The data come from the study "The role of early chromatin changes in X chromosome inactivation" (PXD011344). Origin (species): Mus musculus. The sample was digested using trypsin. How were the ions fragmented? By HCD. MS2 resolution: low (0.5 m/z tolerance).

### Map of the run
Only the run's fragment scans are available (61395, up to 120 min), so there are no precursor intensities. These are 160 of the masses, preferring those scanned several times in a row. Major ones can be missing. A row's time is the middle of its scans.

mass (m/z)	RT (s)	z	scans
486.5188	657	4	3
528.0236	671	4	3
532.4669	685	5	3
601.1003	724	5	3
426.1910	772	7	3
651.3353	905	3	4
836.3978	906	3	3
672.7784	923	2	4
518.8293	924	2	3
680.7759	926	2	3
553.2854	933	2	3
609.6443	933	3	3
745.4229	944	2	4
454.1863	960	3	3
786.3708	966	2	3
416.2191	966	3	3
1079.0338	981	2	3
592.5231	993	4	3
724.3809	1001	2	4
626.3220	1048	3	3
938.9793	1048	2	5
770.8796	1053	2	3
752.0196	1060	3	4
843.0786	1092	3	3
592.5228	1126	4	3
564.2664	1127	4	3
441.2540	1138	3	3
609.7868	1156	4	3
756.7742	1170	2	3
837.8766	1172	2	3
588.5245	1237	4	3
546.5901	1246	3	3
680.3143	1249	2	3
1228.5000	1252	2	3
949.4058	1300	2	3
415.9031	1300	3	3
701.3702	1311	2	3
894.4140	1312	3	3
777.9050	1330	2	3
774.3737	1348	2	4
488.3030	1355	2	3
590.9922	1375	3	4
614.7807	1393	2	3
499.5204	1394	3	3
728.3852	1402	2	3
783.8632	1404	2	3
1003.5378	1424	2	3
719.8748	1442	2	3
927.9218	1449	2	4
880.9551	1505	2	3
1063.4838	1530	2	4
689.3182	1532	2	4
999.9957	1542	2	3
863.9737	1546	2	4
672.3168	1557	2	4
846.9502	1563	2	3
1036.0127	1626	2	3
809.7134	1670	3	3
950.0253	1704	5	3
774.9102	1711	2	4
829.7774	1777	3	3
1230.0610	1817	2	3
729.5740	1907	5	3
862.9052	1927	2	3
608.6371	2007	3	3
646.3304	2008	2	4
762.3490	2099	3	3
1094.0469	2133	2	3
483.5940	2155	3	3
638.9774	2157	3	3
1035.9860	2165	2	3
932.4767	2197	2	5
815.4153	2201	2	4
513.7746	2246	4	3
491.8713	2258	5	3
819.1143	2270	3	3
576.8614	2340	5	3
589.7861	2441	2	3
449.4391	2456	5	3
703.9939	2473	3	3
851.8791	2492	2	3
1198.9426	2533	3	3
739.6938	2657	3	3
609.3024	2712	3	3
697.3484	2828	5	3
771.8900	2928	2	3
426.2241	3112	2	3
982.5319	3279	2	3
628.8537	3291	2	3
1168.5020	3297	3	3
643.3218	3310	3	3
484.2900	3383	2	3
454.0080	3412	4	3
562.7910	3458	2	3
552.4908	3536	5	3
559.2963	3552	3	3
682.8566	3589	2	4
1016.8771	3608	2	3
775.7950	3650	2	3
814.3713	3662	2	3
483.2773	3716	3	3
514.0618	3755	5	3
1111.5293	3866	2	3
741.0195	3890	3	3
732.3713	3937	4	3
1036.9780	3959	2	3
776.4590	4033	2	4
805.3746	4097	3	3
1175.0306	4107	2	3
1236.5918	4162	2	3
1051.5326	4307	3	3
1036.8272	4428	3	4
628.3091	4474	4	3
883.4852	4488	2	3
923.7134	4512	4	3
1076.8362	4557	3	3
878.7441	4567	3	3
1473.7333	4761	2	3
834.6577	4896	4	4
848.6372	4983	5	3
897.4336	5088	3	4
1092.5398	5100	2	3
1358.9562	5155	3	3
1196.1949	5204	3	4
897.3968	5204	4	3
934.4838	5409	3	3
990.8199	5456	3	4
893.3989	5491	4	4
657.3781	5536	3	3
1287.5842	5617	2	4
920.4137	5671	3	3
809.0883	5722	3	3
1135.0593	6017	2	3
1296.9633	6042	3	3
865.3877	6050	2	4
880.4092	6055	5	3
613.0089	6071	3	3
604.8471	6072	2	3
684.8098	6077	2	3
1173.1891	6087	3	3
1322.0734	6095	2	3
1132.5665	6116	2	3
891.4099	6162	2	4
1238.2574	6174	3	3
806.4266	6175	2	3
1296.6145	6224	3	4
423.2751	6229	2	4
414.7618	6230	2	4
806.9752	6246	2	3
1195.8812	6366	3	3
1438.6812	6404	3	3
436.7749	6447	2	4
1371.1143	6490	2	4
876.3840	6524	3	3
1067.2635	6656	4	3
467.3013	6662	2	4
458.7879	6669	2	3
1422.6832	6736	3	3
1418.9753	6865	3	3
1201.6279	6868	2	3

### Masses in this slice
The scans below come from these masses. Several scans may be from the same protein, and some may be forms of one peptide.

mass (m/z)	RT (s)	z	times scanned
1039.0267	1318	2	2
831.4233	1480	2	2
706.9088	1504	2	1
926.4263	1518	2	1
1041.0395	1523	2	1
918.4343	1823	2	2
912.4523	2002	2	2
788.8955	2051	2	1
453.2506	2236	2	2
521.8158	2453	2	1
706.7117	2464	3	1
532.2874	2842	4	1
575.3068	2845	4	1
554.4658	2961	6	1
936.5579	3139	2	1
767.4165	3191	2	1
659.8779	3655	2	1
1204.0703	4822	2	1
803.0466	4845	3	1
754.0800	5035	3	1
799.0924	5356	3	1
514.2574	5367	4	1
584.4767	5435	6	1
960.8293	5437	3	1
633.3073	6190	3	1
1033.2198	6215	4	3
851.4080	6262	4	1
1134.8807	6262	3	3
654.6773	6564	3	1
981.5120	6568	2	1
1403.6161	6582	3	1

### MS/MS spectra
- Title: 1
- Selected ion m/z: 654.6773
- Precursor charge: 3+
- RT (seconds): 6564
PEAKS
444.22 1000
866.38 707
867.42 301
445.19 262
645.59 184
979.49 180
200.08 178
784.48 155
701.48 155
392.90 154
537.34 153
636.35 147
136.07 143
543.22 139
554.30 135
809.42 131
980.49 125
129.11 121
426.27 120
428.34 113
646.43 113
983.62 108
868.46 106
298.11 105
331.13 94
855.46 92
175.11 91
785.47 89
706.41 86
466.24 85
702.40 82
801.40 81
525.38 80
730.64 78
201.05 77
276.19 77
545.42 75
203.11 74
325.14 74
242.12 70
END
Likeliest peptide: QAGLLAVMAQLGCYVPAEK (very high)
Protein: DNA mismatch repair protein Msh6 (Msh6, P54276)
Fragment assignments: 276.19 -> y2, 444.22 -> y4, 543.22 -> y5, 706.41 -> y6, 809.42 -> y7, 866.38 -> y8, 979.49 -> y9, 200.08 -> b2, 242.12 -> b5^2+, 784.48 -> b8, 392.90 -> b8^2+, 855.46 -> b9, 428.34 -> b9^2+, 983.62 -> b10, 426.27 -> y4-H2O, 525.38 -> y5-H2O, 545.42 -> y10-H2O^2+, 466.24 -> b5-NH3, 537.34 -> b6-NH3, 636.35 -> b7-NH3, 701.48 -> b14-H2O^2+, 129.11 -> y1-H2O or b3^2+, 554.30 -> b6 or y10^2+, 136.07 -> imm. Y, 445.19 -> y4 isotope, 785.47 -> b8 isotope, 867.42 -> y8 isotope, 980.49 -> y9 isotope

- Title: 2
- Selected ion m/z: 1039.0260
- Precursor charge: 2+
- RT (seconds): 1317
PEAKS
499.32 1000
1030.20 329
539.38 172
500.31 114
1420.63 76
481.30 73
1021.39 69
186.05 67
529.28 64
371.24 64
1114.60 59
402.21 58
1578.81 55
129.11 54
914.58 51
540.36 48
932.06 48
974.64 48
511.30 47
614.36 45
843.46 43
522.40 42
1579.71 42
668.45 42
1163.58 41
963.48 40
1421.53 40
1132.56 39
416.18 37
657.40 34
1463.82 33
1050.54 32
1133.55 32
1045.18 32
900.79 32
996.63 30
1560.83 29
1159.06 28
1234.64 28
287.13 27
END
Likeliest peptide: ETGKLKGEATVSFDDPPSAK (very high)
Protein: RNA-binding protein FUS (Fus, P56959)
Fragment assignments: 402.21 -> y4, 499.32 -> y5, 614.36 -> y6, 963.48 -> y9, 1163.58 -> y11, 1234.64 -> y12, 1420.63 -> y14, 974.64 -> y19^2+, 416.18 -> b4, 529.28 -> b5, 657.40 -> b6, 843.46 -> b8, 914.58 -> b9, 1114.60 -> b11, 1463.82 -> b14, 1578.81 -> b15, 129.11 -> y1-H2O, 287.13 -> y3-H2O, 481.30 -> y5-H2O, 511.30 -> b5-H2O, 1560.83 -> b15-H2O, 1030.20 -> prec-H2O^2+, 500.31 -> y5 isotope, 1421.53 -> y14 isotope, 1579.71 -> b15 isotope

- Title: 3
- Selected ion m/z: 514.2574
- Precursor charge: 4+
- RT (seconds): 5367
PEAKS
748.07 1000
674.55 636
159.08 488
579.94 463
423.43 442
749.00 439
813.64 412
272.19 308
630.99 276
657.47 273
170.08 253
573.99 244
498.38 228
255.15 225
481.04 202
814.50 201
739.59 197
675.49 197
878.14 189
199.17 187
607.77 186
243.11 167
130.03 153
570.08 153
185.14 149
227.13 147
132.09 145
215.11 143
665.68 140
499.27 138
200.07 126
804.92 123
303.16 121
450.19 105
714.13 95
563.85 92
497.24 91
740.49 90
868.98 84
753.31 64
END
Likeliest peptide: WLEMFSNWDKWLSRR (very high)
Protein: TBC1 domain family member 10B (Tbc1d10b, Q8BHL3)
Fragment assignments: 423.43 -> y6^2+, 481.04 -> y7^2+, 573.99 -> y8^2+, 630.99 -> y9^2+, 674.55 -> y10^2+, 450.19 -> y10^3+, 748.07 -> y11^2+, 813.64 -> y12^2+, 878.14 -> y13^2+, 753.31 -> b11-H2O^2+, 272.19 -> a2, 159.08 -> imm. W

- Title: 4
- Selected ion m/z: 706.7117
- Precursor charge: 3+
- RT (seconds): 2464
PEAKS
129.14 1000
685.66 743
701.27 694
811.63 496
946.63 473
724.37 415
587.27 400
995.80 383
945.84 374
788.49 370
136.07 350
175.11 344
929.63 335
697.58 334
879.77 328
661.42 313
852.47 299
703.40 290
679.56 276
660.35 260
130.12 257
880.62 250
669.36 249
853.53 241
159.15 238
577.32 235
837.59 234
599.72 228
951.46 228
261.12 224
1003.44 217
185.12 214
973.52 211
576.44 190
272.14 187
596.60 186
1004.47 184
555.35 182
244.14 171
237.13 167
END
Likeliest peptide: KVEAQLQELQVKFSEGER (very high)
Protein: Myosin-9 (Myh9, Q8VDD5)
Fragment assignments: 175.11 -> y1, 577.32 -> y5, 724.37 -> y6, 852.47 -> y7, 951.46 -> y8, 661.42 -> y11^2+, 945.84 -> y16^2+, 995.80 -> y17^2+, 669.36 -> b6, 879.77 -> b15^2+

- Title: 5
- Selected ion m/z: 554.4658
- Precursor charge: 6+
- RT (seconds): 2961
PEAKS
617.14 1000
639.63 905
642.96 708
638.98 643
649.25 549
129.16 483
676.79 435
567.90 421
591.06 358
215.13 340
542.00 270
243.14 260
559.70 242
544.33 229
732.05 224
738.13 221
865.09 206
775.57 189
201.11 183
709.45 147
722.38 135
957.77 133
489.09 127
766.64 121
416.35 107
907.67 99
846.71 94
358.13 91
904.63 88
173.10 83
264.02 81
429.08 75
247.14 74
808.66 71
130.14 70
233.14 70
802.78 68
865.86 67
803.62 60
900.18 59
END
Likeliest peptide: unassigned

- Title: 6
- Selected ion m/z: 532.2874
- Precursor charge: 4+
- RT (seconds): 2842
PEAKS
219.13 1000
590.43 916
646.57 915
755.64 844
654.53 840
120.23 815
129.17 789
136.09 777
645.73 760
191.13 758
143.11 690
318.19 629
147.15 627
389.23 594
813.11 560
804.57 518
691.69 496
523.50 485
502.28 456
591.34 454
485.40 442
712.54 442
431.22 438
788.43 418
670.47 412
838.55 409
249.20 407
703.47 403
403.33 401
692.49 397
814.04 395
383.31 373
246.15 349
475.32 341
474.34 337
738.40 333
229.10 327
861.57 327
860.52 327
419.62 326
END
Likeliest peptide: FAVALDSDQNNIHVKDIVK (very high)
Protein: Transcription elongation factor SPT5 (Supt5h, O55201)
Fragment assignments: 147.15 -> y1, 246.15 -> y2, 474.34 -> y4, 838.55 -> y7, 590.43 -> y10^2+, 654.53 -> y11^2+, 755.64 -> y13^2+, 813.11 -> y14^2+, 219.13 -> b2, 318.19 -> b3, 389.23 -> b4, 502.28 -> b5, 191.13 -> a2, 120.23 -> imm. F

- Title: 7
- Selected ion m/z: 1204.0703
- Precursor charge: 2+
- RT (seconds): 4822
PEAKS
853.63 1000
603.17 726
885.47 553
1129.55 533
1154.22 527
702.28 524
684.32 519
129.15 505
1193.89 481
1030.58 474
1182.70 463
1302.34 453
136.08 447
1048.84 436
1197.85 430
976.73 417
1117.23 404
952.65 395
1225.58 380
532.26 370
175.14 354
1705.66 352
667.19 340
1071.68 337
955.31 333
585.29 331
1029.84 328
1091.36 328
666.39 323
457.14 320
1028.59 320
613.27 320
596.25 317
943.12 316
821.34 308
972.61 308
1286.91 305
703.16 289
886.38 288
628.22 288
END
Likeliest peptide: ASSSAQAVPPSSCDFSPGDLVWAK (low)
Protein: DNA mismatch repair protein Msh6 (Msh6, P54276), if the peptide is right
Fragment assignments: 885.47 -> y8, 972.61 -> y9, 1705.66 -> y16, 853.63 -> y16^2+, 532.26 -> b6, 603.17 -> b7, 702.28 -> b8, 129.15 -> y1-H2O, 585.29 -> b7-H2O, 684.32 -> b8-H2O, 703.16 -> b8 isotope, 886.38 -> y8 isotope

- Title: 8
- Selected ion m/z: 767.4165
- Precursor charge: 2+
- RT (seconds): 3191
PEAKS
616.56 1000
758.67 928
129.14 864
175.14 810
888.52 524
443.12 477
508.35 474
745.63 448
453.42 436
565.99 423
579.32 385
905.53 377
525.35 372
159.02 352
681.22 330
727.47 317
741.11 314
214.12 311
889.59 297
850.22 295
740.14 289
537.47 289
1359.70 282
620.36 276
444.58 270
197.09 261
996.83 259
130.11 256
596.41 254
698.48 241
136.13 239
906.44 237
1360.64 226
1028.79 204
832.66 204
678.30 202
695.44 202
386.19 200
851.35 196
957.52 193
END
Likeliest peptide: [+42.0106]-METGPAPLVAPPRR (very high)
Protein: TBC1 domain family member 10B (Tbc1d10b, Q8BHL3)
Fragment assignments: 175.14 -> y1, 525.35 -> y4, 596.41 -> y5, 695.44 -> y6, 905.53 -> y8, 453.42 -> y8^2+, 537.47 -> y10^2+, 565.99 -> y11^2+, 616.56 -> y12^2+, 681.22 -> y13^2+, 1359.70 -> b13, 678.30 -> y6-NH3, 386.19 -> b3-H2O, 443.12 -> b4-H2O, 758.67 -> prec-H2O^2+, 906.44 -> y8 isotope

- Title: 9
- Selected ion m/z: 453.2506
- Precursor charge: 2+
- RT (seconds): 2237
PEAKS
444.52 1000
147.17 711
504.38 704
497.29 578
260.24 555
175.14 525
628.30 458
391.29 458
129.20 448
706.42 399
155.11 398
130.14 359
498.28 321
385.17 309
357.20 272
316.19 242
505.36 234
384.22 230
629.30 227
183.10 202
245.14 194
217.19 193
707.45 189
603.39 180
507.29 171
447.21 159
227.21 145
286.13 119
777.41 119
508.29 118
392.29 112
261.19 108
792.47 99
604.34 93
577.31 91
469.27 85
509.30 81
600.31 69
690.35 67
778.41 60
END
Likeliest peptide: QACVLMIK (very high)
Protein: Myosin-9 (Myh9, Q8VDD5)
Fragment assignments: 147.17 -> y1, 260.24 -> y2, 391.29 -> y3, 504.38 -> y4, 603.39 -> y5, 706.42 -> y6, 777.41 -> y7, 129.20 -> y1-H2O, 183.10 -> b2-NH3, 286.13 -> b3-NH3, 384.22 -> b4-H2O, 385.17 -> b4-NH3, 497.29 -> b5-H2O, 628.30 -> b6-H2O, 444.52 -> prec-H2O^2+, 392.29 -> y3 isotope, 505.36 -> y4 isotope, 604.34 -> y5 isotope, 707.45 -> y6 isotope, 778.41 -> y7 isotope

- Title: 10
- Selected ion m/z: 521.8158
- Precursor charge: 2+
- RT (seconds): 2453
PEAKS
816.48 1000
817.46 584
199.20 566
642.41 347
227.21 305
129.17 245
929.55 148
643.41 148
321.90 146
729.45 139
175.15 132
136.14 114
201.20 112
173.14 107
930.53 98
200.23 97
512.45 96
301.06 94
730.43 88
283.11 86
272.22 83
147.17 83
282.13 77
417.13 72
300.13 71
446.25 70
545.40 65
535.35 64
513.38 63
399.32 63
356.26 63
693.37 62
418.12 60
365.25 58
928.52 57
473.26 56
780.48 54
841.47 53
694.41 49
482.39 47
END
Likeliest peptide: ILSSPVSLAR (very high)
Protein: Hormonally up-regulated neu tumor-associated kinase (Hunk, O88866)
Fragment assignments: 175.15 -> y1, 446.25 -> y4, 545.40 -> y5, 642.41 -> y6, 321.90 -> y6^2+, 729.45 -> y7, 365.25 -> y7^2+, 816.48 -> y8, 929.55 -> y9, 227.21 -> b2, 356.26 -> y7-H2O^2+, 780.48 -> b8-NH3, 199.20 -> a2, 643.41 -> y6 isotope, 817.46 -> y8 isotope, 930.53 -> y9 isotope

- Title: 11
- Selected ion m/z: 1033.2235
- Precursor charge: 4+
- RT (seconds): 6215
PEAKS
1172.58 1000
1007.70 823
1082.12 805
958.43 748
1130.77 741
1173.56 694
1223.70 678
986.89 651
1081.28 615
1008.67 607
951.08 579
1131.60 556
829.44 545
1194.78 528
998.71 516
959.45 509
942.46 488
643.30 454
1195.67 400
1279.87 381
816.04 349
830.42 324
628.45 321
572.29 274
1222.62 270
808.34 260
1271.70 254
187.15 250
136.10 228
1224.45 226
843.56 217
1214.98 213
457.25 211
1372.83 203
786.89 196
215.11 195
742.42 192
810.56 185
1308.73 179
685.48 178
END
Likeliest peptide: DQGSRHDSEQDNSDNNTIFVQGLGENVTIESVADYFK picked at isotope +1 (low); else DQGSRHDSEQDN[+0.9840]SDNNTIFVQGLGENVTIESVADYFK (very low); else DQ[+0.9840]GSRHDSEQDNSDNNTIFVQGLGENVTIESVADYFK (very low); else DQGSRHDSEQ[+0.9840]DNSDNNTIFVQGLGENVTIESVADYFK (very low)
Protein: RNA-binding protein FUS (Fus, P56959), if the peptide is right
Fragment assignments for the first candidate: 457.25 -> y3, 572.29 -> y4, 643.30 -> y5, 742.42 -> y6, 829.44 -> y7, 958.43 -> y8, 1172.58 -> y10, 1271.70 -> y11, 1222.62 -> y22^2+, 628.45 -> b11^2+, 685.48 -> b12^2+, 843.56 -> b15^2+, 951.08 -> b17^2+, 1007.70 -> b18^2+, 1081.28 -> b19^2+, 1130.77 -> b20^2+, 1194.78 -> b21^2+, 816.04 -> b22^3+, 1372.83 -> b25^2+, 1279.87 -> y23^2+ or b23^2+, 136.10 -> imm. Y, 830.42 -> y7 isotope, 959.45 -> y8 isotope, 1173.56 -> y10 isotope

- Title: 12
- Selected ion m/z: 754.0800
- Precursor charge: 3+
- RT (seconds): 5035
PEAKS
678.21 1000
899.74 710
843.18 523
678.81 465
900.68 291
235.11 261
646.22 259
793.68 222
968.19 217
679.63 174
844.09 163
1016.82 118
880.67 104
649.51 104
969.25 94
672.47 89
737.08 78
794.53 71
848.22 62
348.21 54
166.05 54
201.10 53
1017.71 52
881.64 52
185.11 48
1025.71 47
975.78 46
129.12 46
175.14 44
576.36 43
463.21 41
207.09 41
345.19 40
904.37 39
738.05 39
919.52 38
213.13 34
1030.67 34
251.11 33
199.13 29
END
Likeliest peptide: LDPHLVLDQLRCNGVLEGIR (high)
Protein: Myosin-9 (Myh9, Q8VDD5) (or a close relative)
Fragment assignments: 175.14 -> y1, 345.19 -> y3, 737.08 -> y13^2+, 793.68 -> y14^2+, 843.18 -> y15^2+, 899.74 -> y16^2+, 968.19 -> y17^2+, 1016.82 -> y18^2+, 678.21 -> y18^3+, 463.21 -> b4, 576.36 -> b5, 201.10 -> a2, 672.47 -> y18-H2O^3+ or y18-NH3^3+

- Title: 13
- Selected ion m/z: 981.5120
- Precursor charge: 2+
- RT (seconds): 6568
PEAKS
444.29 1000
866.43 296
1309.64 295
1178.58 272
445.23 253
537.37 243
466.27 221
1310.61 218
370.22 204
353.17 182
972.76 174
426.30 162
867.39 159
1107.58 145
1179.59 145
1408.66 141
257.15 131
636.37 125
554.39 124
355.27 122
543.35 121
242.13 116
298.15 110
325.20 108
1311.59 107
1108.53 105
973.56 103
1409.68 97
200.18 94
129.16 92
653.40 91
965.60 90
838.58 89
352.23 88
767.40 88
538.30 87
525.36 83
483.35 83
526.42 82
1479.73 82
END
The same neutral mass as scan 1, in a different charge state and at about the same time. The peaks in common include scan 1's b2, y4, y5 and y8.
Likeliest peptide: QAGLLAVMAQLGCYVPAEK (very high)
Protein: DNA mismatch repair protein Msh6 (Msh6, P54276)
Fragment assignments: 444.29 -> y4, 543.35 -> y5, 866.43 -> y8, 1107.58 -> y10, 1178.58 -> y11, 1309.64 -> y12, 1408.66 -> y13, 1479.73 -> y14, 200.18 -> b2, 257.15 -> b3, 370.22 -> b4, 483.35 -> b5, 554.39 -> b6, 653.40 -> b7, 129.16 -> y1-H2O, 426.30 -> y4-H2O, 525.36 -> y5-H2O, 352.23 -> b4-H2O, 353.17 -> b4-NH3, 466.27 -> b5-NH3, 537.37 -> b6-NH3, 636.37 -> b7-NH3, 767.40 -> b8-NH3, 965.60 -> b10-H2O, 972.76 -> prec-H2O^2+, 445.23 -> y4 isotope, 538.30 -> b6-NH3 isotope, 867.39 -> y8 isotope, 1108.53 -> y10 isotope, 1179.59 -> y11 isotope, 1310.61 -> y12 isotope, 1409.68 -> y13 isotope

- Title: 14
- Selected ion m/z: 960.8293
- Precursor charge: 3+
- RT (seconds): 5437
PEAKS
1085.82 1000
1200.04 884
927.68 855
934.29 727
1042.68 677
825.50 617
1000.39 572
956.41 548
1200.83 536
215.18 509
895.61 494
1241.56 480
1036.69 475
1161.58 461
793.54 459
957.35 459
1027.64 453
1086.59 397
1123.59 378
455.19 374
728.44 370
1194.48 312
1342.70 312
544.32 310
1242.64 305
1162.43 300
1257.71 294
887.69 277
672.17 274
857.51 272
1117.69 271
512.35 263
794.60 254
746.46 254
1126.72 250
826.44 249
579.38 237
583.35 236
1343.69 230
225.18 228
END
Likeliest peptide: no peptide assigned

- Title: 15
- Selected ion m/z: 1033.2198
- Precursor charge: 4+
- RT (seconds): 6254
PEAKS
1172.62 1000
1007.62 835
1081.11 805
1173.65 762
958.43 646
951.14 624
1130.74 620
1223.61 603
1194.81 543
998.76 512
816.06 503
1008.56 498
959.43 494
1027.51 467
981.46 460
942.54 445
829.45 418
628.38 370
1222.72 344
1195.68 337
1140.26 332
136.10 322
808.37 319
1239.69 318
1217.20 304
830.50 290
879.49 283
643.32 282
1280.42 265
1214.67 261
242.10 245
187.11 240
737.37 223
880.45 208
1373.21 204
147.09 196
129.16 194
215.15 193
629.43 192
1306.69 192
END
Likeliest peptide: DQGSRHDSEQDN[+0.9840]SDNNTIFVQGLGENVTIESVADYFK (very low); else DQGSRHDSEQDNSDN[+0.9840]NTIFVQGLGENVTIESVADYFK (very low); else DQGSRHDSEQDNSDNNTIFVQ[+0.9840]GLGENVTIESVADYFK (very low); else DQGSRHDSEQDNSDNN[+0.9840]TIFVQGLGENVTIESVADYFK (very low)
The site of the modification is ambiguous.
Protein: RNA-binding protein FUS (Fus, P56959), if the peptide is right
Fragment assignments for the first candidate: 147.09 -> y1, 643.32 -> y5, 829.45 -> y7, 958.43 -> y8, 1172.62 -> y10, 1222.72 -> y22^2+, 1140.26 -> b10, 628.38 -> b11^2+, 1194.81 -> b21^2+, 1223.61 -> b22^2+, 816.06 -> b22^3+, 1373.21 -> b25^2+, 129.16 -> y1-H2O, 1214.67 -> b22-H2O^2+, 136.10 -> imm. Y, 959.43 -> y8 isotope, 1173.65 -> y10 isotope

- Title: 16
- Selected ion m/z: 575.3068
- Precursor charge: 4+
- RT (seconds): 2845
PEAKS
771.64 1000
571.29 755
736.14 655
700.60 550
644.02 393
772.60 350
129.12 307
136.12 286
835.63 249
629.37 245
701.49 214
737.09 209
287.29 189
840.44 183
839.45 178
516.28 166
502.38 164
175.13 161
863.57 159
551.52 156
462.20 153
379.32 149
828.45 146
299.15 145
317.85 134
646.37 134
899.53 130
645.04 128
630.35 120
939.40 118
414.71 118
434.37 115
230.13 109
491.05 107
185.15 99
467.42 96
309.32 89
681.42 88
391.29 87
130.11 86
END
Likeliest peptide: N[+0.9840]SAVTEWVLQELVAKLEDPR (very low); else NSAVTEWVLQ[+0.9840]ELVAKLEDPR (very low); else NSAVTEWVLQELVAKLEDPR picked at isotope +1 (very low)
Protein: Toll-like receptor 7 (Tlr7, P58681), if the peptide is right
Fragment assignments for the first candidate: 175.13 -> y1, 516.28 -> y4, 629.37 -> y5, 379.32 -> y6^2+, 828.45 -> y7, 414.71 -> y7^2+, 736.14 -> b13^2+, 771.64 -> b14^2+, 835.63 -> b15^2+, 185.15 -> b2-H2O, 630.35 -> y5 isotope

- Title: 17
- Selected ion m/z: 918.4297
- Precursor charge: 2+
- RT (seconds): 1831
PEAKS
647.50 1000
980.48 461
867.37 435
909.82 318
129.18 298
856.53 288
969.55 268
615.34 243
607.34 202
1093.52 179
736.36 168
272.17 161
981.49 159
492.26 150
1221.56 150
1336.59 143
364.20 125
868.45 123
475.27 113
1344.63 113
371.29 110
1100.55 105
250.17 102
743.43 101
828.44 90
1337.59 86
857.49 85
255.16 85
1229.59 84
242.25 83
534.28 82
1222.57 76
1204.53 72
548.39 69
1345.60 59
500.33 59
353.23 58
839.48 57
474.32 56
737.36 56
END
Likeliest peptide: KLEEDQIIMEDQNCK (very high)
Protein: Myosin-9 (Myh9, Q8VDD5)
Fragment assignments: 250.17 -> y2, 364.20 -> y3, 492.26 -> y4, 607.34 -> y5, 736.36 -> y6, 867.37 -> y7, 980.48 -> y8, 1093.52 -> y9, 1221.56 -> y10, 1336.59 -> y11, 242.25 -> b2, 371.29 -> b3, 500.33 -> b4, 615.34 -> b5, 743.43 -> b6, 856.53 -> b7, 969.55 -> b8, 1100.55 -> b9, 1229.59 -> b10, 1344.63 -> b11, 129.18 -> y1-H2O, 474.32 -> y4-H2O, 475.27 -> y4-NH3, 1204.53 -> y10-NH3, 353.23 -> b3-H2O, 839.48 -> b7-NH3, 828.44 -> a7, 909.82 -> prec-H2O^2+, 737.36 -> y6 isotope, 857.49 -> b7 isotope, 868.45 -> y7 isotope, 981.49 -> y8 isotope, 1222.57 -> y10 isotope, 1337.59 -> y11 isotope, 1345.60 -> b11 isotope

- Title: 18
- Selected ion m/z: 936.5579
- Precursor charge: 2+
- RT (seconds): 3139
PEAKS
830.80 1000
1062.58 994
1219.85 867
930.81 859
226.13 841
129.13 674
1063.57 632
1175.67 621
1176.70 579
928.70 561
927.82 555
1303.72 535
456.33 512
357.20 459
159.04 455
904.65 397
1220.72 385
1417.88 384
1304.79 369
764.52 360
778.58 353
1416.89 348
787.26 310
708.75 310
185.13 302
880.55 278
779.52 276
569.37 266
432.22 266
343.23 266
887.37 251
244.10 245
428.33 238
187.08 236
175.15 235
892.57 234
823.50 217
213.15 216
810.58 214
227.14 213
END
Likeliest peptide: VISGVLQLGNIAFKKER (very high)
Protein: Myosin-9 (Myh9, Q8VDD5)
Fragment assignments: 175.15 -> y1, 432.22 -> y3, 778.58 -> y6, 1062.58 -> y9, 1175.67 -> y10, 1303.72 -> y11, 1416.89 -> y12, 787.26 -> y14^2+, 830.80 -> y15^2+, 887.37 -> y16^2+, 213.15 -> b2, 357.20 -> b4, 456.33 -> b5, 569.37 -> b6, 810.58 -> b8, 185.13 -> a2, 428.33 -> a5, 927.82 -> prec-H2O^2+, 1063.57 -> y9 isotope, 1176.70 -> y10 isotope, 1304.79 -> y11 isotope, 1417.88 -> y12 isotope

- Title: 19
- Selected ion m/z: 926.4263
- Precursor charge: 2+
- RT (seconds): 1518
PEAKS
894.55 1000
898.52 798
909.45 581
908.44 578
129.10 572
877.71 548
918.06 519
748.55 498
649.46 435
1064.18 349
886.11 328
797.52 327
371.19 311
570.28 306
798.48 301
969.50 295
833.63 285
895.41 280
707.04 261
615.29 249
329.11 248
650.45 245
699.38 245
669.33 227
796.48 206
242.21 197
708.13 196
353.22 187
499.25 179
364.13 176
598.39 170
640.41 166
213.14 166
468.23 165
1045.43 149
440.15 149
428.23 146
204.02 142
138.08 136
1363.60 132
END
Compared with scan 17, the neutral mass is about 15.99 Da heavier. Recurring here: scan 17's b2, b3, b5, b8 and y3.
Likeliest peptide: KLEEDQIIM[+15.9949]EDQNCK (high)
Protein: Myosin-9 (Myh9, Q8VDD5)
Fragment assignments: 364.13 -> y3, 242.21 -> b2, 371.19 -> b3, 615.29 -> b5, 969.50 -> b8, 129.10 -> y1-H2O, 353.22 -> b3-H2O, 598.39 -> b5-NH3

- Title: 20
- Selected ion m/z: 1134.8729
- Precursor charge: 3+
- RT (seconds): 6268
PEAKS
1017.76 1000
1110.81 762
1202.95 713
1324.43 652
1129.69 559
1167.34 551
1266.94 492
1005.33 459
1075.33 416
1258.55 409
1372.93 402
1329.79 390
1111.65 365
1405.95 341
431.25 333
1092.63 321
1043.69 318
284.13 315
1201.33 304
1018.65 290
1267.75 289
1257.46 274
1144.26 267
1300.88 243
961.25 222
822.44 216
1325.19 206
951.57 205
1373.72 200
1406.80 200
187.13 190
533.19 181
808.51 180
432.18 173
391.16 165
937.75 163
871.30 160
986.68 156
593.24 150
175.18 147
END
Likeliest peptide: AGFDSDYDQALADIRENEQSLLEYLDKQR (very high)
Protein: DNA mismatch repair protein Msh6 (Msh6, P54276)
Fragment assignments: 175.18 -> y1, 431.25 -> y3, 822.44 -> y6, 951.57 -> y7, 533.19 -> y8^2+, 961.25 -> y15^2+, 1017.76 -> y16^2+, 1075.33 -> y17^2+, 1110.81 -> y18^2+, 1167.34 -> y19^2+, 1202.95 -> y20^2+, 1266.94 -> y21^2+, 1324.43 -> y22^2+, 1405.95 -> y23^2+, 937.75 -> y23^3+, 1092.63 -> y27^3+, 391.16 -> b4, 593.24 -> b6, 871.30 -> b8, 1372.93 -> b24^2+

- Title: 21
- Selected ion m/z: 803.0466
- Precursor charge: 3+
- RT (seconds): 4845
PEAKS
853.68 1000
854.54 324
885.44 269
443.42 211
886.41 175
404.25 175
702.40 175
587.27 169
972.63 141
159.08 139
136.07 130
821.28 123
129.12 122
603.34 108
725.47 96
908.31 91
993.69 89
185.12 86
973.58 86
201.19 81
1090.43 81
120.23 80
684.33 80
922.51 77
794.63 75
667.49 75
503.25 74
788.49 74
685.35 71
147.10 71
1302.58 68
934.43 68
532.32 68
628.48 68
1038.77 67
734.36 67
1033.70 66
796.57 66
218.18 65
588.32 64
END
Likeliest peptide: ASSSAQAVPPSSCDFSPGDLVWAK (high)
Protein: DNA mismatch repair protein Msh6 (Msh6, P54276)
Fragment assignments: 147.10 -> y1, 503.25 -> y4, 788.49 -> y7, 885.44 -> y8, 443.42 -> y8^2+, 972.63 -> y9, 853.68 -> y16^2+, 532.32 -> b6, 603.34 -> b7, 702.40 -> b8, 587.27 -> b13^2+, 129.12 -> y1-H2O, 201.19 -> y2-NH3, 684.33 -> b8-H2O, 404.25 -> y3 or b5, 993.69 -> b21-H2O^2+ or y19-H2O^2+, 120.23 -> imm. F, 886.41 -> y8 isotope, 973.58 -> y9 isotope

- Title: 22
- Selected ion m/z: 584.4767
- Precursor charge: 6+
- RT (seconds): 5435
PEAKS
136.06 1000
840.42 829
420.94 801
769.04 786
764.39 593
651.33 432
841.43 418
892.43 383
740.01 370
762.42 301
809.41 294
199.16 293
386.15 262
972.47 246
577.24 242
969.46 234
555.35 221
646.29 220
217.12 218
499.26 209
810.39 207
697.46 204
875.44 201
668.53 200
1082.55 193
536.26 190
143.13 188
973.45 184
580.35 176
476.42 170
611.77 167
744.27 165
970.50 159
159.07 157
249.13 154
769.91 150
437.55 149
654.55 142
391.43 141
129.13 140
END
Likeliest peptide: TFHIFYYLLSGAGEHLKTDLLLEPYNKYR (very high)
Protein: Myosin-9 (Myh9, Q8VDD5)
Fragment assignments: 580.35 -> y4, 840.42 -> y6, 420.94 -> y6^2+, 969.46 -> y7, 1082.55 -> y8, 740.01 -> y19^3+, 769.04 -> y20^3+, 249.13 -> b2, 386.15 -> b3, 499.26 -> b4, 646.29 -> b5, 809.41 -> b6, 972.47 -> b7, 136.06 -> imm. Y, 841.43 -> y6 isotope, 970.50 -> y7 isotope, 973.45 -> b7 isotope

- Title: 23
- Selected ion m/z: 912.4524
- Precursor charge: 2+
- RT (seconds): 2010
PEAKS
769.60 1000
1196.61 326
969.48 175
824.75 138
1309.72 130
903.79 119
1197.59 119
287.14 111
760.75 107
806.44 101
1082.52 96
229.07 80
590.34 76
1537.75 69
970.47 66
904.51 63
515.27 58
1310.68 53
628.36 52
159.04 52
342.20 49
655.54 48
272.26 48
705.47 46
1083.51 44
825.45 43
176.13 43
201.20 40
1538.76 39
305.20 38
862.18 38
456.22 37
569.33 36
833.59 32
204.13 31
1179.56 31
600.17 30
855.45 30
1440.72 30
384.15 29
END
Likeliest peptide: TGQPMINLYTDRETGK (very high)
Protein: RNA-binding protein FUS (Fus, P56959)
Fragment assignments: 204.13 -> y2, 305.20 -> y3, 590.34 -> y5, 705.47 -> y6, 806.44 -> y7, 969.48 -> y8, 1082.52 -> y9, 1196.61 -> y10, 1309.72 -> y11, 655.54 -> y11^2+, 1440.72 -> y12, 1537.75 -> y13, 769.60 -> y13^2+, 833.59 -> y14^2+, 862.18 -> y15^2+, 159.04 -> b2, 287.14 -> b3, 384.15 -> b4, 515.27 -> b5, 628.36 -> b6, 855.45 -> b8, 1179.56 -> y10-NH3, 760.75 -> y13-H2O^2+ or b13^2+, 903.79 -> prec-H2O^2+, 970.47 -> y8 isotope, 1083.51 -> y9 isotope, 1197.59 -> y10 isotope, 1310.68 -> y11 isotope, 1538.76 -> y13 isotope

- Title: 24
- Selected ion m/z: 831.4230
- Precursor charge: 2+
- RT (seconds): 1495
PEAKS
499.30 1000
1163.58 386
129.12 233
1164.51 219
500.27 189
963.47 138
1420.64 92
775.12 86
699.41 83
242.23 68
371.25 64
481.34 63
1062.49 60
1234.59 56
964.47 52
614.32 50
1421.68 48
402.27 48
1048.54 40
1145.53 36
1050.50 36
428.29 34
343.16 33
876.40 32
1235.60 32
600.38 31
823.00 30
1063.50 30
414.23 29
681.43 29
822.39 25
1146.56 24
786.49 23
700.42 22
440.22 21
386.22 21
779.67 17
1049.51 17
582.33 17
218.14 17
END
Relative to scan 2, this peptide measures about 415.21 Da lighter. Recurring here: that scan's y4, y6, y9, y11, y12 and y14. Moved by the same mass: that scan's b6 to 242.23 (b2 here), b8 to 428.29 (b4 here), b11 to 699.41 (b7 here), b14 to 1048.54 (b10 here).
Likeliest peptide: LKGEATVSFDDPPSAK (very high)
Protein: RNA-binding protein FUS (Fus, P56959)
Fragment assignments: 218.14 -> y2, 402.27 -> y4, 614.32 -> y6, 876.40 -> y8, 963.47 -> y9, 1062.49 -> y10, 1163.58 -> y11, 1234.59 -> y12, 1420.64 -> y14, 775.12 -> y15^2+, 242.23 -> b2, 428.29 -> b4, 600.38 -> b6, 699.41 -> b7, 786.49 -> b8, 1048.54 -> b10, 129.12 -> y1-H2O, 582.33 -> b6-H2O, 681.43 -> b7-H2O, 499.30 -> y5 or b5, 822.39 -> prec-H2O^2+, 700.42 -> b7 isotope, 964.47 -> y9 isotope, 1049.51 -> b10 isotope, 1063.50 -> y10 isotope, 1164.51 -> y11 isotope, 1235.60 -> y12 isotope, 1421.68 -> y14 isotope

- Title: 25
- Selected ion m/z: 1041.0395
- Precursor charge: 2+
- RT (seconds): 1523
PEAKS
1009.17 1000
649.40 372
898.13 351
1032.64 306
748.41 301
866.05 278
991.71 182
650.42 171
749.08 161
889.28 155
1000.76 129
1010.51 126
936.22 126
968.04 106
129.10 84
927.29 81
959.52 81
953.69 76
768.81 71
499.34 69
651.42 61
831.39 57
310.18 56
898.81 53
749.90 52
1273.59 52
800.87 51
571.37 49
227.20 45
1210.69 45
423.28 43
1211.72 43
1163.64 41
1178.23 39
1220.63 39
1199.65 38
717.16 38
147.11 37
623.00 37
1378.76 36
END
Likeliest peptide: TGQPM[+15.9949]INLYTDRETGKLK (high)
Protein: RNA-binding protein FUS (Fus, P56959)
Fragment assignments: 147.11 -> y1, 831.39 -> y7, 1210.69 -> y10, 898.13 -> y15^2+, 968.04 -> b17^2+, 129.10 -> y1-H2O, 889.28 -> y15-H2O^2+, 1378.76 -> a12, 1211.72 -> y10 isotope

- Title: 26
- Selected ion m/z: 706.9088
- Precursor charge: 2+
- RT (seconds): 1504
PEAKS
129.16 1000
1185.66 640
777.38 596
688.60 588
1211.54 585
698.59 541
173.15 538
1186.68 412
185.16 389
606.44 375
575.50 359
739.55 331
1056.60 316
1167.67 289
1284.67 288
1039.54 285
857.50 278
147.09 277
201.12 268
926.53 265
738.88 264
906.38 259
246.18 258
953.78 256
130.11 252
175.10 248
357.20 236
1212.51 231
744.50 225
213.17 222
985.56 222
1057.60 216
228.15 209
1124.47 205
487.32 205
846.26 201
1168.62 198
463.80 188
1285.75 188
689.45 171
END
Likeliest peptide: KVEAQLQELQVK (very high)
Protein: Myosin-9 (Myh9, Q8VDD5)
Fragment assignments: 147.09 -> y1, 246.18 -> y2, 487.32 -> y4, 744.50 -> y6, 857.50 -> y7, 985.56 -> y8, 1056.60 -> y9, 1185.66 -> y10, 1284.67 -> y11, 228.15 -> b2, 357.20 -> b3, 926.53 -> b8, 463.80 -> b8^2+, 1039.54 -> b9, 1167.67 -> b10, 129.16 -> y1-H2O, 1057.60 -> y9 isotope, 1186.68 -> y10 isotope, 1285.75 -> y11 isotope

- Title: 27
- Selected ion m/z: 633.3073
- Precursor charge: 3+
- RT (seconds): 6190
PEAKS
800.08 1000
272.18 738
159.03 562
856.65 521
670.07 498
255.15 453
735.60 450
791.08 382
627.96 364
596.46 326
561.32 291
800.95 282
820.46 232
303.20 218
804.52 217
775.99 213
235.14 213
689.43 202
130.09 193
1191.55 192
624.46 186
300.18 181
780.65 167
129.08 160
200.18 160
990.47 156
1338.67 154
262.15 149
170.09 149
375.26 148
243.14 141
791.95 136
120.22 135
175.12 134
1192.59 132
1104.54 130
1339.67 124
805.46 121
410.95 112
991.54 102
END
Against scan 3, this peptide measures about 156.10 Da lighter. Shifted by that mass, divided by the ion's charge: scan 3's y10^2+ to 596.46 (y9^2+ here), y11^2+ to 670.07 (y10^2+ here), y12^2+ to 735.60 (y11^2+ here), y13^2+ to 800.08 (y12^2+ here).
Likeliest peptide: WLEMFSNWDKWLSR (very high)
Protein: TBC1 domain family member 10B (Tbc1d10b, Q8BHL3)
Fragment assignments: 175.12 -> y1, 262.15 -> y2, 375.26 -> y3, 561.32 -> y4, 689.43 -> y5, 804.52 -> y6, 990.47 -> y7, 1104.54 -> y8, 596.46 -> y9^2+, 1338.67 -> y10, 670.07 -> y10^2+, 735.60 -> y11^2+, 800.08 -> y12^2+, 856.65 -> y13^2+, 300.18 -> b2, 791.08 -> y12-H2O^2+, 272.18 -> a2, 1191.55 -> y9 or b9-H2O, 120.22 -> imm. F, 159.03 -> imm. W, 805.46 -> y6 isotope, 991.54 -> y7 isotope, 1339.67 -> y10 isotope

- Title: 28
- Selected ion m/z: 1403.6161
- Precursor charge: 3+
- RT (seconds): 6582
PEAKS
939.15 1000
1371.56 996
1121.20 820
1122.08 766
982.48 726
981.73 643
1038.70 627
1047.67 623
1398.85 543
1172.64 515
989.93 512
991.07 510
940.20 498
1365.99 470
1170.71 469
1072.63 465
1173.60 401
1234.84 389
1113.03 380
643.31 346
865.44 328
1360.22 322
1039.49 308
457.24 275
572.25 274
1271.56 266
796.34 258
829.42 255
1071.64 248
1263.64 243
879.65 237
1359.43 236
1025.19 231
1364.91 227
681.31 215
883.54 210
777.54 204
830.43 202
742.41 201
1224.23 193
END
Likeliest peptide: DQGSRHDS[+79.9663]EQDNSDNNTIFVQGLGENVTIESVADYFK (low); else DQGSRHDSEQDNS[+79.9663]DNNTIFVQGLGENVTIESVADYFK (very low); else DQGS[+79.9663]RHDSEQDNSDNNTIFVQGLGENVTIESVADYFK (very low)
The site of the modification is ambiguous.
Protein: RNA-binding protein FUS (Fus, P56959)
Fragment assignments for the first candidate: 457.24 -> y3, 572.25 -> y4, 643.31 -> y5, 742.41 -> y6, 829.42 -> y7, 1071.64 -> y9, 1172.64 -> y10, 1271.56 -> y11, 681.31 -> b6, 796.34 -> b7, 883.54 -> b15^2+, 1047.67 -> b18^2+, 1121.20 -> b19^2+, 1170.71 -> b20^2+, 1234.84 -> b21^2+, 1359.43 -> y36-H2O^3+, 865.44 -> b8-H3PO4, 777.54 -> b14-H3PO4^2+, 1173.60 -> y10 isotope

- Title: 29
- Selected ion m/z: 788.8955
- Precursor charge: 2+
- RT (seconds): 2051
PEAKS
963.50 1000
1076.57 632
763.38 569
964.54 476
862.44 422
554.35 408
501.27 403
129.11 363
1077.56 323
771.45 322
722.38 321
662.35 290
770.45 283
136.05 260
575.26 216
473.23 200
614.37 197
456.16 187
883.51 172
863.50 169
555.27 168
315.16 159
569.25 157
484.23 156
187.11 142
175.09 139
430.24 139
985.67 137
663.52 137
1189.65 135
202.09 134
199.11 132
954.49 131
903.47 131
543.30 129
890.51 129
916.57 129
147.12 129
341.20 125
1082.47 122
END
Likeliest peptide: ADSNLLTVTSGQQDK (very high)
Protein: Protein AF-9 (Mllt3, A2AM29)
Fragment assignments: 147.12 -> y1, 575.26 -> y5, 662.35 -> y6, 763.38 -> y7, 862.44 -> y8, 963.50 -> y9, 1076.57 -> y10, 1189.65 -> y11, 187.11 -> b2, 501.27 -> b5, 614.37 -> b6, 129.11 -> y1-H2O, 484.23 -> b5-NH3, 473.23 -> a5, 663.52 -> y6 isotope, 863.50 -> y8 isotope, 964.54 -> y9 isotope, 1077.56 -> y10 isotope

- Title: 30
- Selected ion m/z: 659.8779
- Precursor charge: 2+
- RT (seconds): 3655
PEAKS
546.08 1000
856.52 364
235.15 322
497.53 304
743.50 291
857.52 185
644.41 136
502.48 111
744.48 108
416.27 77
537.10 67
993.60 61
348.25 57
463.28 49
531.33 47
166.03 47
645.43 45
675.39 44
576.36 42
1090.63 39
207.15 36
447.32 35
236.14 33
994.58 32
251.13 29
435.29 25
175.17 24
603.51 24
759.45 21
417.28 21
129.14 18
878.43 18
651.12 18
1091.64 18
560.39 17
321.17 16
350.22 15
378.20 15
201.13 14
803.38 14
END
Against scan 12, the neutral mass is about 941.48 Da lighter. Recurring here: that scan's b4, b5 and y1. Shifted by that mass, divided by the ion's charge: that scan's y17^2+ to 497.53 (y8^2+ here), y18^2+ to 546.08 (y9^2+ here).
Likeliest peptide: LDPHLVLDQLR (very high)
Protein: Myosin-9 (Myh9, Q8VDD5) (or a close relative)
Fragment assignments: 175.17 -> y1, 416.27 -> y3, 531.33 -> y4, 644.41 -> y5, 743.50 -> y6, 856.52 -> y7, 993.60 -> y8, 497.53 -> y8^2+, 1090.63 -> y9, 546.08 -> y9^2+, 603.51 -> y10^2+, 463.28 -> b4, 576.36 -> b5, 675.39 -> b6, 201.13 -> a2, 435.29 -> a4, 417.28 -> y3 isotope, 645.43 -> y5 isotope, 744.48 -> y6 isotope, 857.52 -> y7 isotope, 994.58 -> y8 isotope, 1091.64 -> y9 isotope

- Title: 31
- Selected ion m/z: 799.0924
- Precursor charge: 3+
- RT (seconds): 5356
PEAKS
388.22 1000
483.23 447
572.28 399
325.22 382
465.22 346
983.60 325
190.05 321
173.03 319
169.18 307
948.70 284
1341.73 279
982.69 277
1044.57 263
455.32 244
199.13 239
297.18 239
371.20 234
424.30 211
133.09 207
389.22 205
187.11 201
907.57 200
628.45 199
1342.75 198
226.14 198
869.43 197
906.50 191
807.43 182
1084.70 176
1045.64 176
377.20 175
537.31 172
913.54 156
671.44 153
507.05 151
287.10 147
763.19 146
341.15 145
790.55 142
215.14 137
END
Likeliest peptide: ASAGPVPGAVVIAEGLHPSLPSPTGN (high)
Protein: TBC1 domain family member 10B (Tbc1d10b, Q8BHL3)
Fragment assignments: 133.09 -> y1, 190.05 -> y2, 388.22 -> y4, 572.28 -> y6, 869.43 -> y9, 287.10 -> b4, 483.23 -> b6, 807.43 -> b10, 906.50 -> b11, 173.03 -> y2-NH3, 371.20 -> y4-NH3, 465.22 -> b6-H2O, 455.32 -> a6, 537.31 -> b13-H2O^2+ or b13-NH3^2+, 389.22 -> y4 isotope

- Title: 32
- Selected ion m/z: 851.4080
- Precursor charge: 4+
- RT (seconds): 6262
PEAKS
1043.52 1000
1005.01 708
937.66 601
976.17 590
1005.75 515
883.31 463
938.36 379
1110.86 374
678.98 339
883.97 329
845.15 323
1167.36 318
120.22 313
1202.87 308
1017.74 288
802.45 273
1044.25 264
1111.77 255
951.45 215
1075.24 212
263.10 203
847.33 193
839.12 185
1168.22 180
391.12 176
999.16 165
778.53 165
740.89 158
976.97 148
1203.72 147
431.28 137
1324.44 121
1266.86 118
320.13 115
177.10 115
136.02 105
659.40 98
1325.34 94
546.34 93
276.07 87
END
Same neutral mass as scan 20, in a different charge state and at about the same time. Shared peaks include that scan's y16^2+, y17^2+, y18^2+, y19^2+, y20^2+, y21^2+, y22^2+ and y23^3+.
Likeliest peptide: AGFDSDYDQALADIRENEQSLLEYLDKQR (very high)
Protein: DNA mismatch repair protein Msh6 (Msh6, P54276)
Fragment assignments: 431.28 -> y3, 546.34 -> y4, 659.40 -> y5, 951.45 -> y7, 1017.74 -> y16^2+, 678.98 -> y16^3+, 1075.24 -> y17^2+, 1110.86 -> y18^2+, 740.89 -> y18^3+, 1167.36 -> y19^2+, 778.53 -> y19^3+, 1202.87 -> y20^2+, 802.45 -> y20^3+, 1266.86 -> y21^2+, 845.15 -> y21^3+, 1324.44 -> y22^2+, 937.66 -> y23^3+, 976.17 -> y24^3+, 1005.01 -> y25^3+, 1043.52 -> y26^3+, 276.07 -> b3, 391.12 -> b4, 1005.75 -> b18^2+, 883.31 -> y14^2+ or y22^3+, 120.22 -> imm. F, 136.02 -> imm. Y

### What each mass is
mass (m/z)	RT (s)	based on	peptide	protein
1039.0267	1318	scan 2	ETGKLKGEATVSFDDPPSAK	Fus
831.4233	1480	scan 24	LKGEATVSFDDPPSAK	Fus
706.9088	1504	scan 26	KVEAQLQELQVK	Myh9
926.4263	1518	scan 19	KLEEDQIIM[+15.9949]EDQNCK	Myh9
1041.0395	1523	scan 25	TGQPM[+15.9949]INLYTDRETGKLK	Fus
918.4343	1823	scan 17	KLEEDQIIMEDQNCK	Myh9
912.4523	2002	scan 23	TGQPMINLYTDRETGK	Fus
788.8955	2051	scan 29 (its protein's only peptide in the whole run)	ADSNLLTVTSGQQDK	Mllt3 (rests on one peptide)
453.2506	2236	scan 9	QACVLMIK	Myh9
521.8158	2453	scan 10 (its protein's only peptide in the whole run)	ILSSPVSLAR	Hunk (rests on one peptide)
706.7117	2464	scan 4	KVEAQLQELQVKFSEGER	Myh9
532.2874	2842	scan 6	FAVALDSDQNNIHVKDIVK	Supt5h
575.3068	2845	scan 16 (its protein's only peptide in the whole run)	N[+0.9840]SAVTEWVLQELVAKLEDPR (only a guess)	Tlr7, if the peptide is right (rests on one peptide)
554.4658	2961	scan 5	unknown	-
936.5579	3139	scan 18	VISGVLQLGNIAFKKER	Myh9
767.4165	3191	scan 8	[+42.0106]-METGPAPLVAPPRR	Tbc1d10b
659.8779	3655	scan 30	LDPHLVLDQLR	Myh9 (or a close relative)
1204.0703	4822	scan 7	ASSSAQAVPPSSCDFSPGDLVWAK (uncertain)	Msh6, if the peptide is right
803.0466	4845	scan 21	ASSSAQAVPPSSCDFSPGDLVWAK	Msh6
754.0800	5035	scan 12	LDPHLVLDQLRCNGVLEGIR	Myh9 (or a close relative)
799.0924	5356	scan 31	ASAGPVPGAVVIAEGLHPSLPSPTGN	Tbc1d10b
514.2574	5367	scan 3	WLEMFSNWDKWLSRR	Tbc1d10b
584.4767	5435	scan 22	TFHIFYYLLSGAGEHLKTDLLLEPYNKYR	Myh9
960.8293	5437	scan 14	unknown	-
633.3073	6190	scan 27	WLEMFSNWDKWLSR	Tbc1d10b
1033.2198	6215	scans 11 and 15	DQGSRHDSEQDNSDNNTIFVQGLGENVTIESVADYFK picked at isotope +1 (uncertain)	Fus, if the peptide is right
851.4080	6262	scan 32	AGFDSDYDQALADIRENEQSLLEYLDKQR	Msh6
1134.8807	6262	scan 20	AGFDSDYDQALADIRENEQSLLEYLDKQR	Msh6
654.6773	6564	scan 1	QAGLLAVMAQLGCYVPAEK	Msh6
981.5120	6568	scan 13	QAGLLAVMAQLGCYVPAEK	Msh6
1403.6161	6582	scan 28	DQGSRHDS[+79.9663]EQDNSDNNTIFVQGLGENVTIESVADYFK (site uncertain)	Fus

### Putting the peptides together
- Scans 1, 13, 20, 21 and 32: 3 peptides of DNA mismatch repair protein Msh6 (Msh6, P54276). These scans cover residues 76-99, 928-956 and 1144-1162 of its 1358 residues. Scan 7 may belong here too.
- Scans 2, 23, 24, 25 and 28: 5 peptides of RNA-binding protein FUS (Fus, P56959). These scans cover residues 263-299 and 310-341 of its 518 residues. Scans 11 and 15 may belong here too.
- Scans 3, 8, 27 and 31: 4 peptides of TBC1 domain family member 10B (Tbc1d10b, Q8BHL3). These scans cover residues 1-14, 321-335 and 672-697 of its 798 residues.
- Scans 4, 9, 12, 17, 18, 19, 22, 26 and 30: 8 peptides of Myosin-9 (Myh9, Q8VDD5). These scans cover residues 273-301, 342-358, 683-702, 738-745, 975-989 and 1249-1266 of its 1960 residues. 2 of the peptides could also come from a close relative.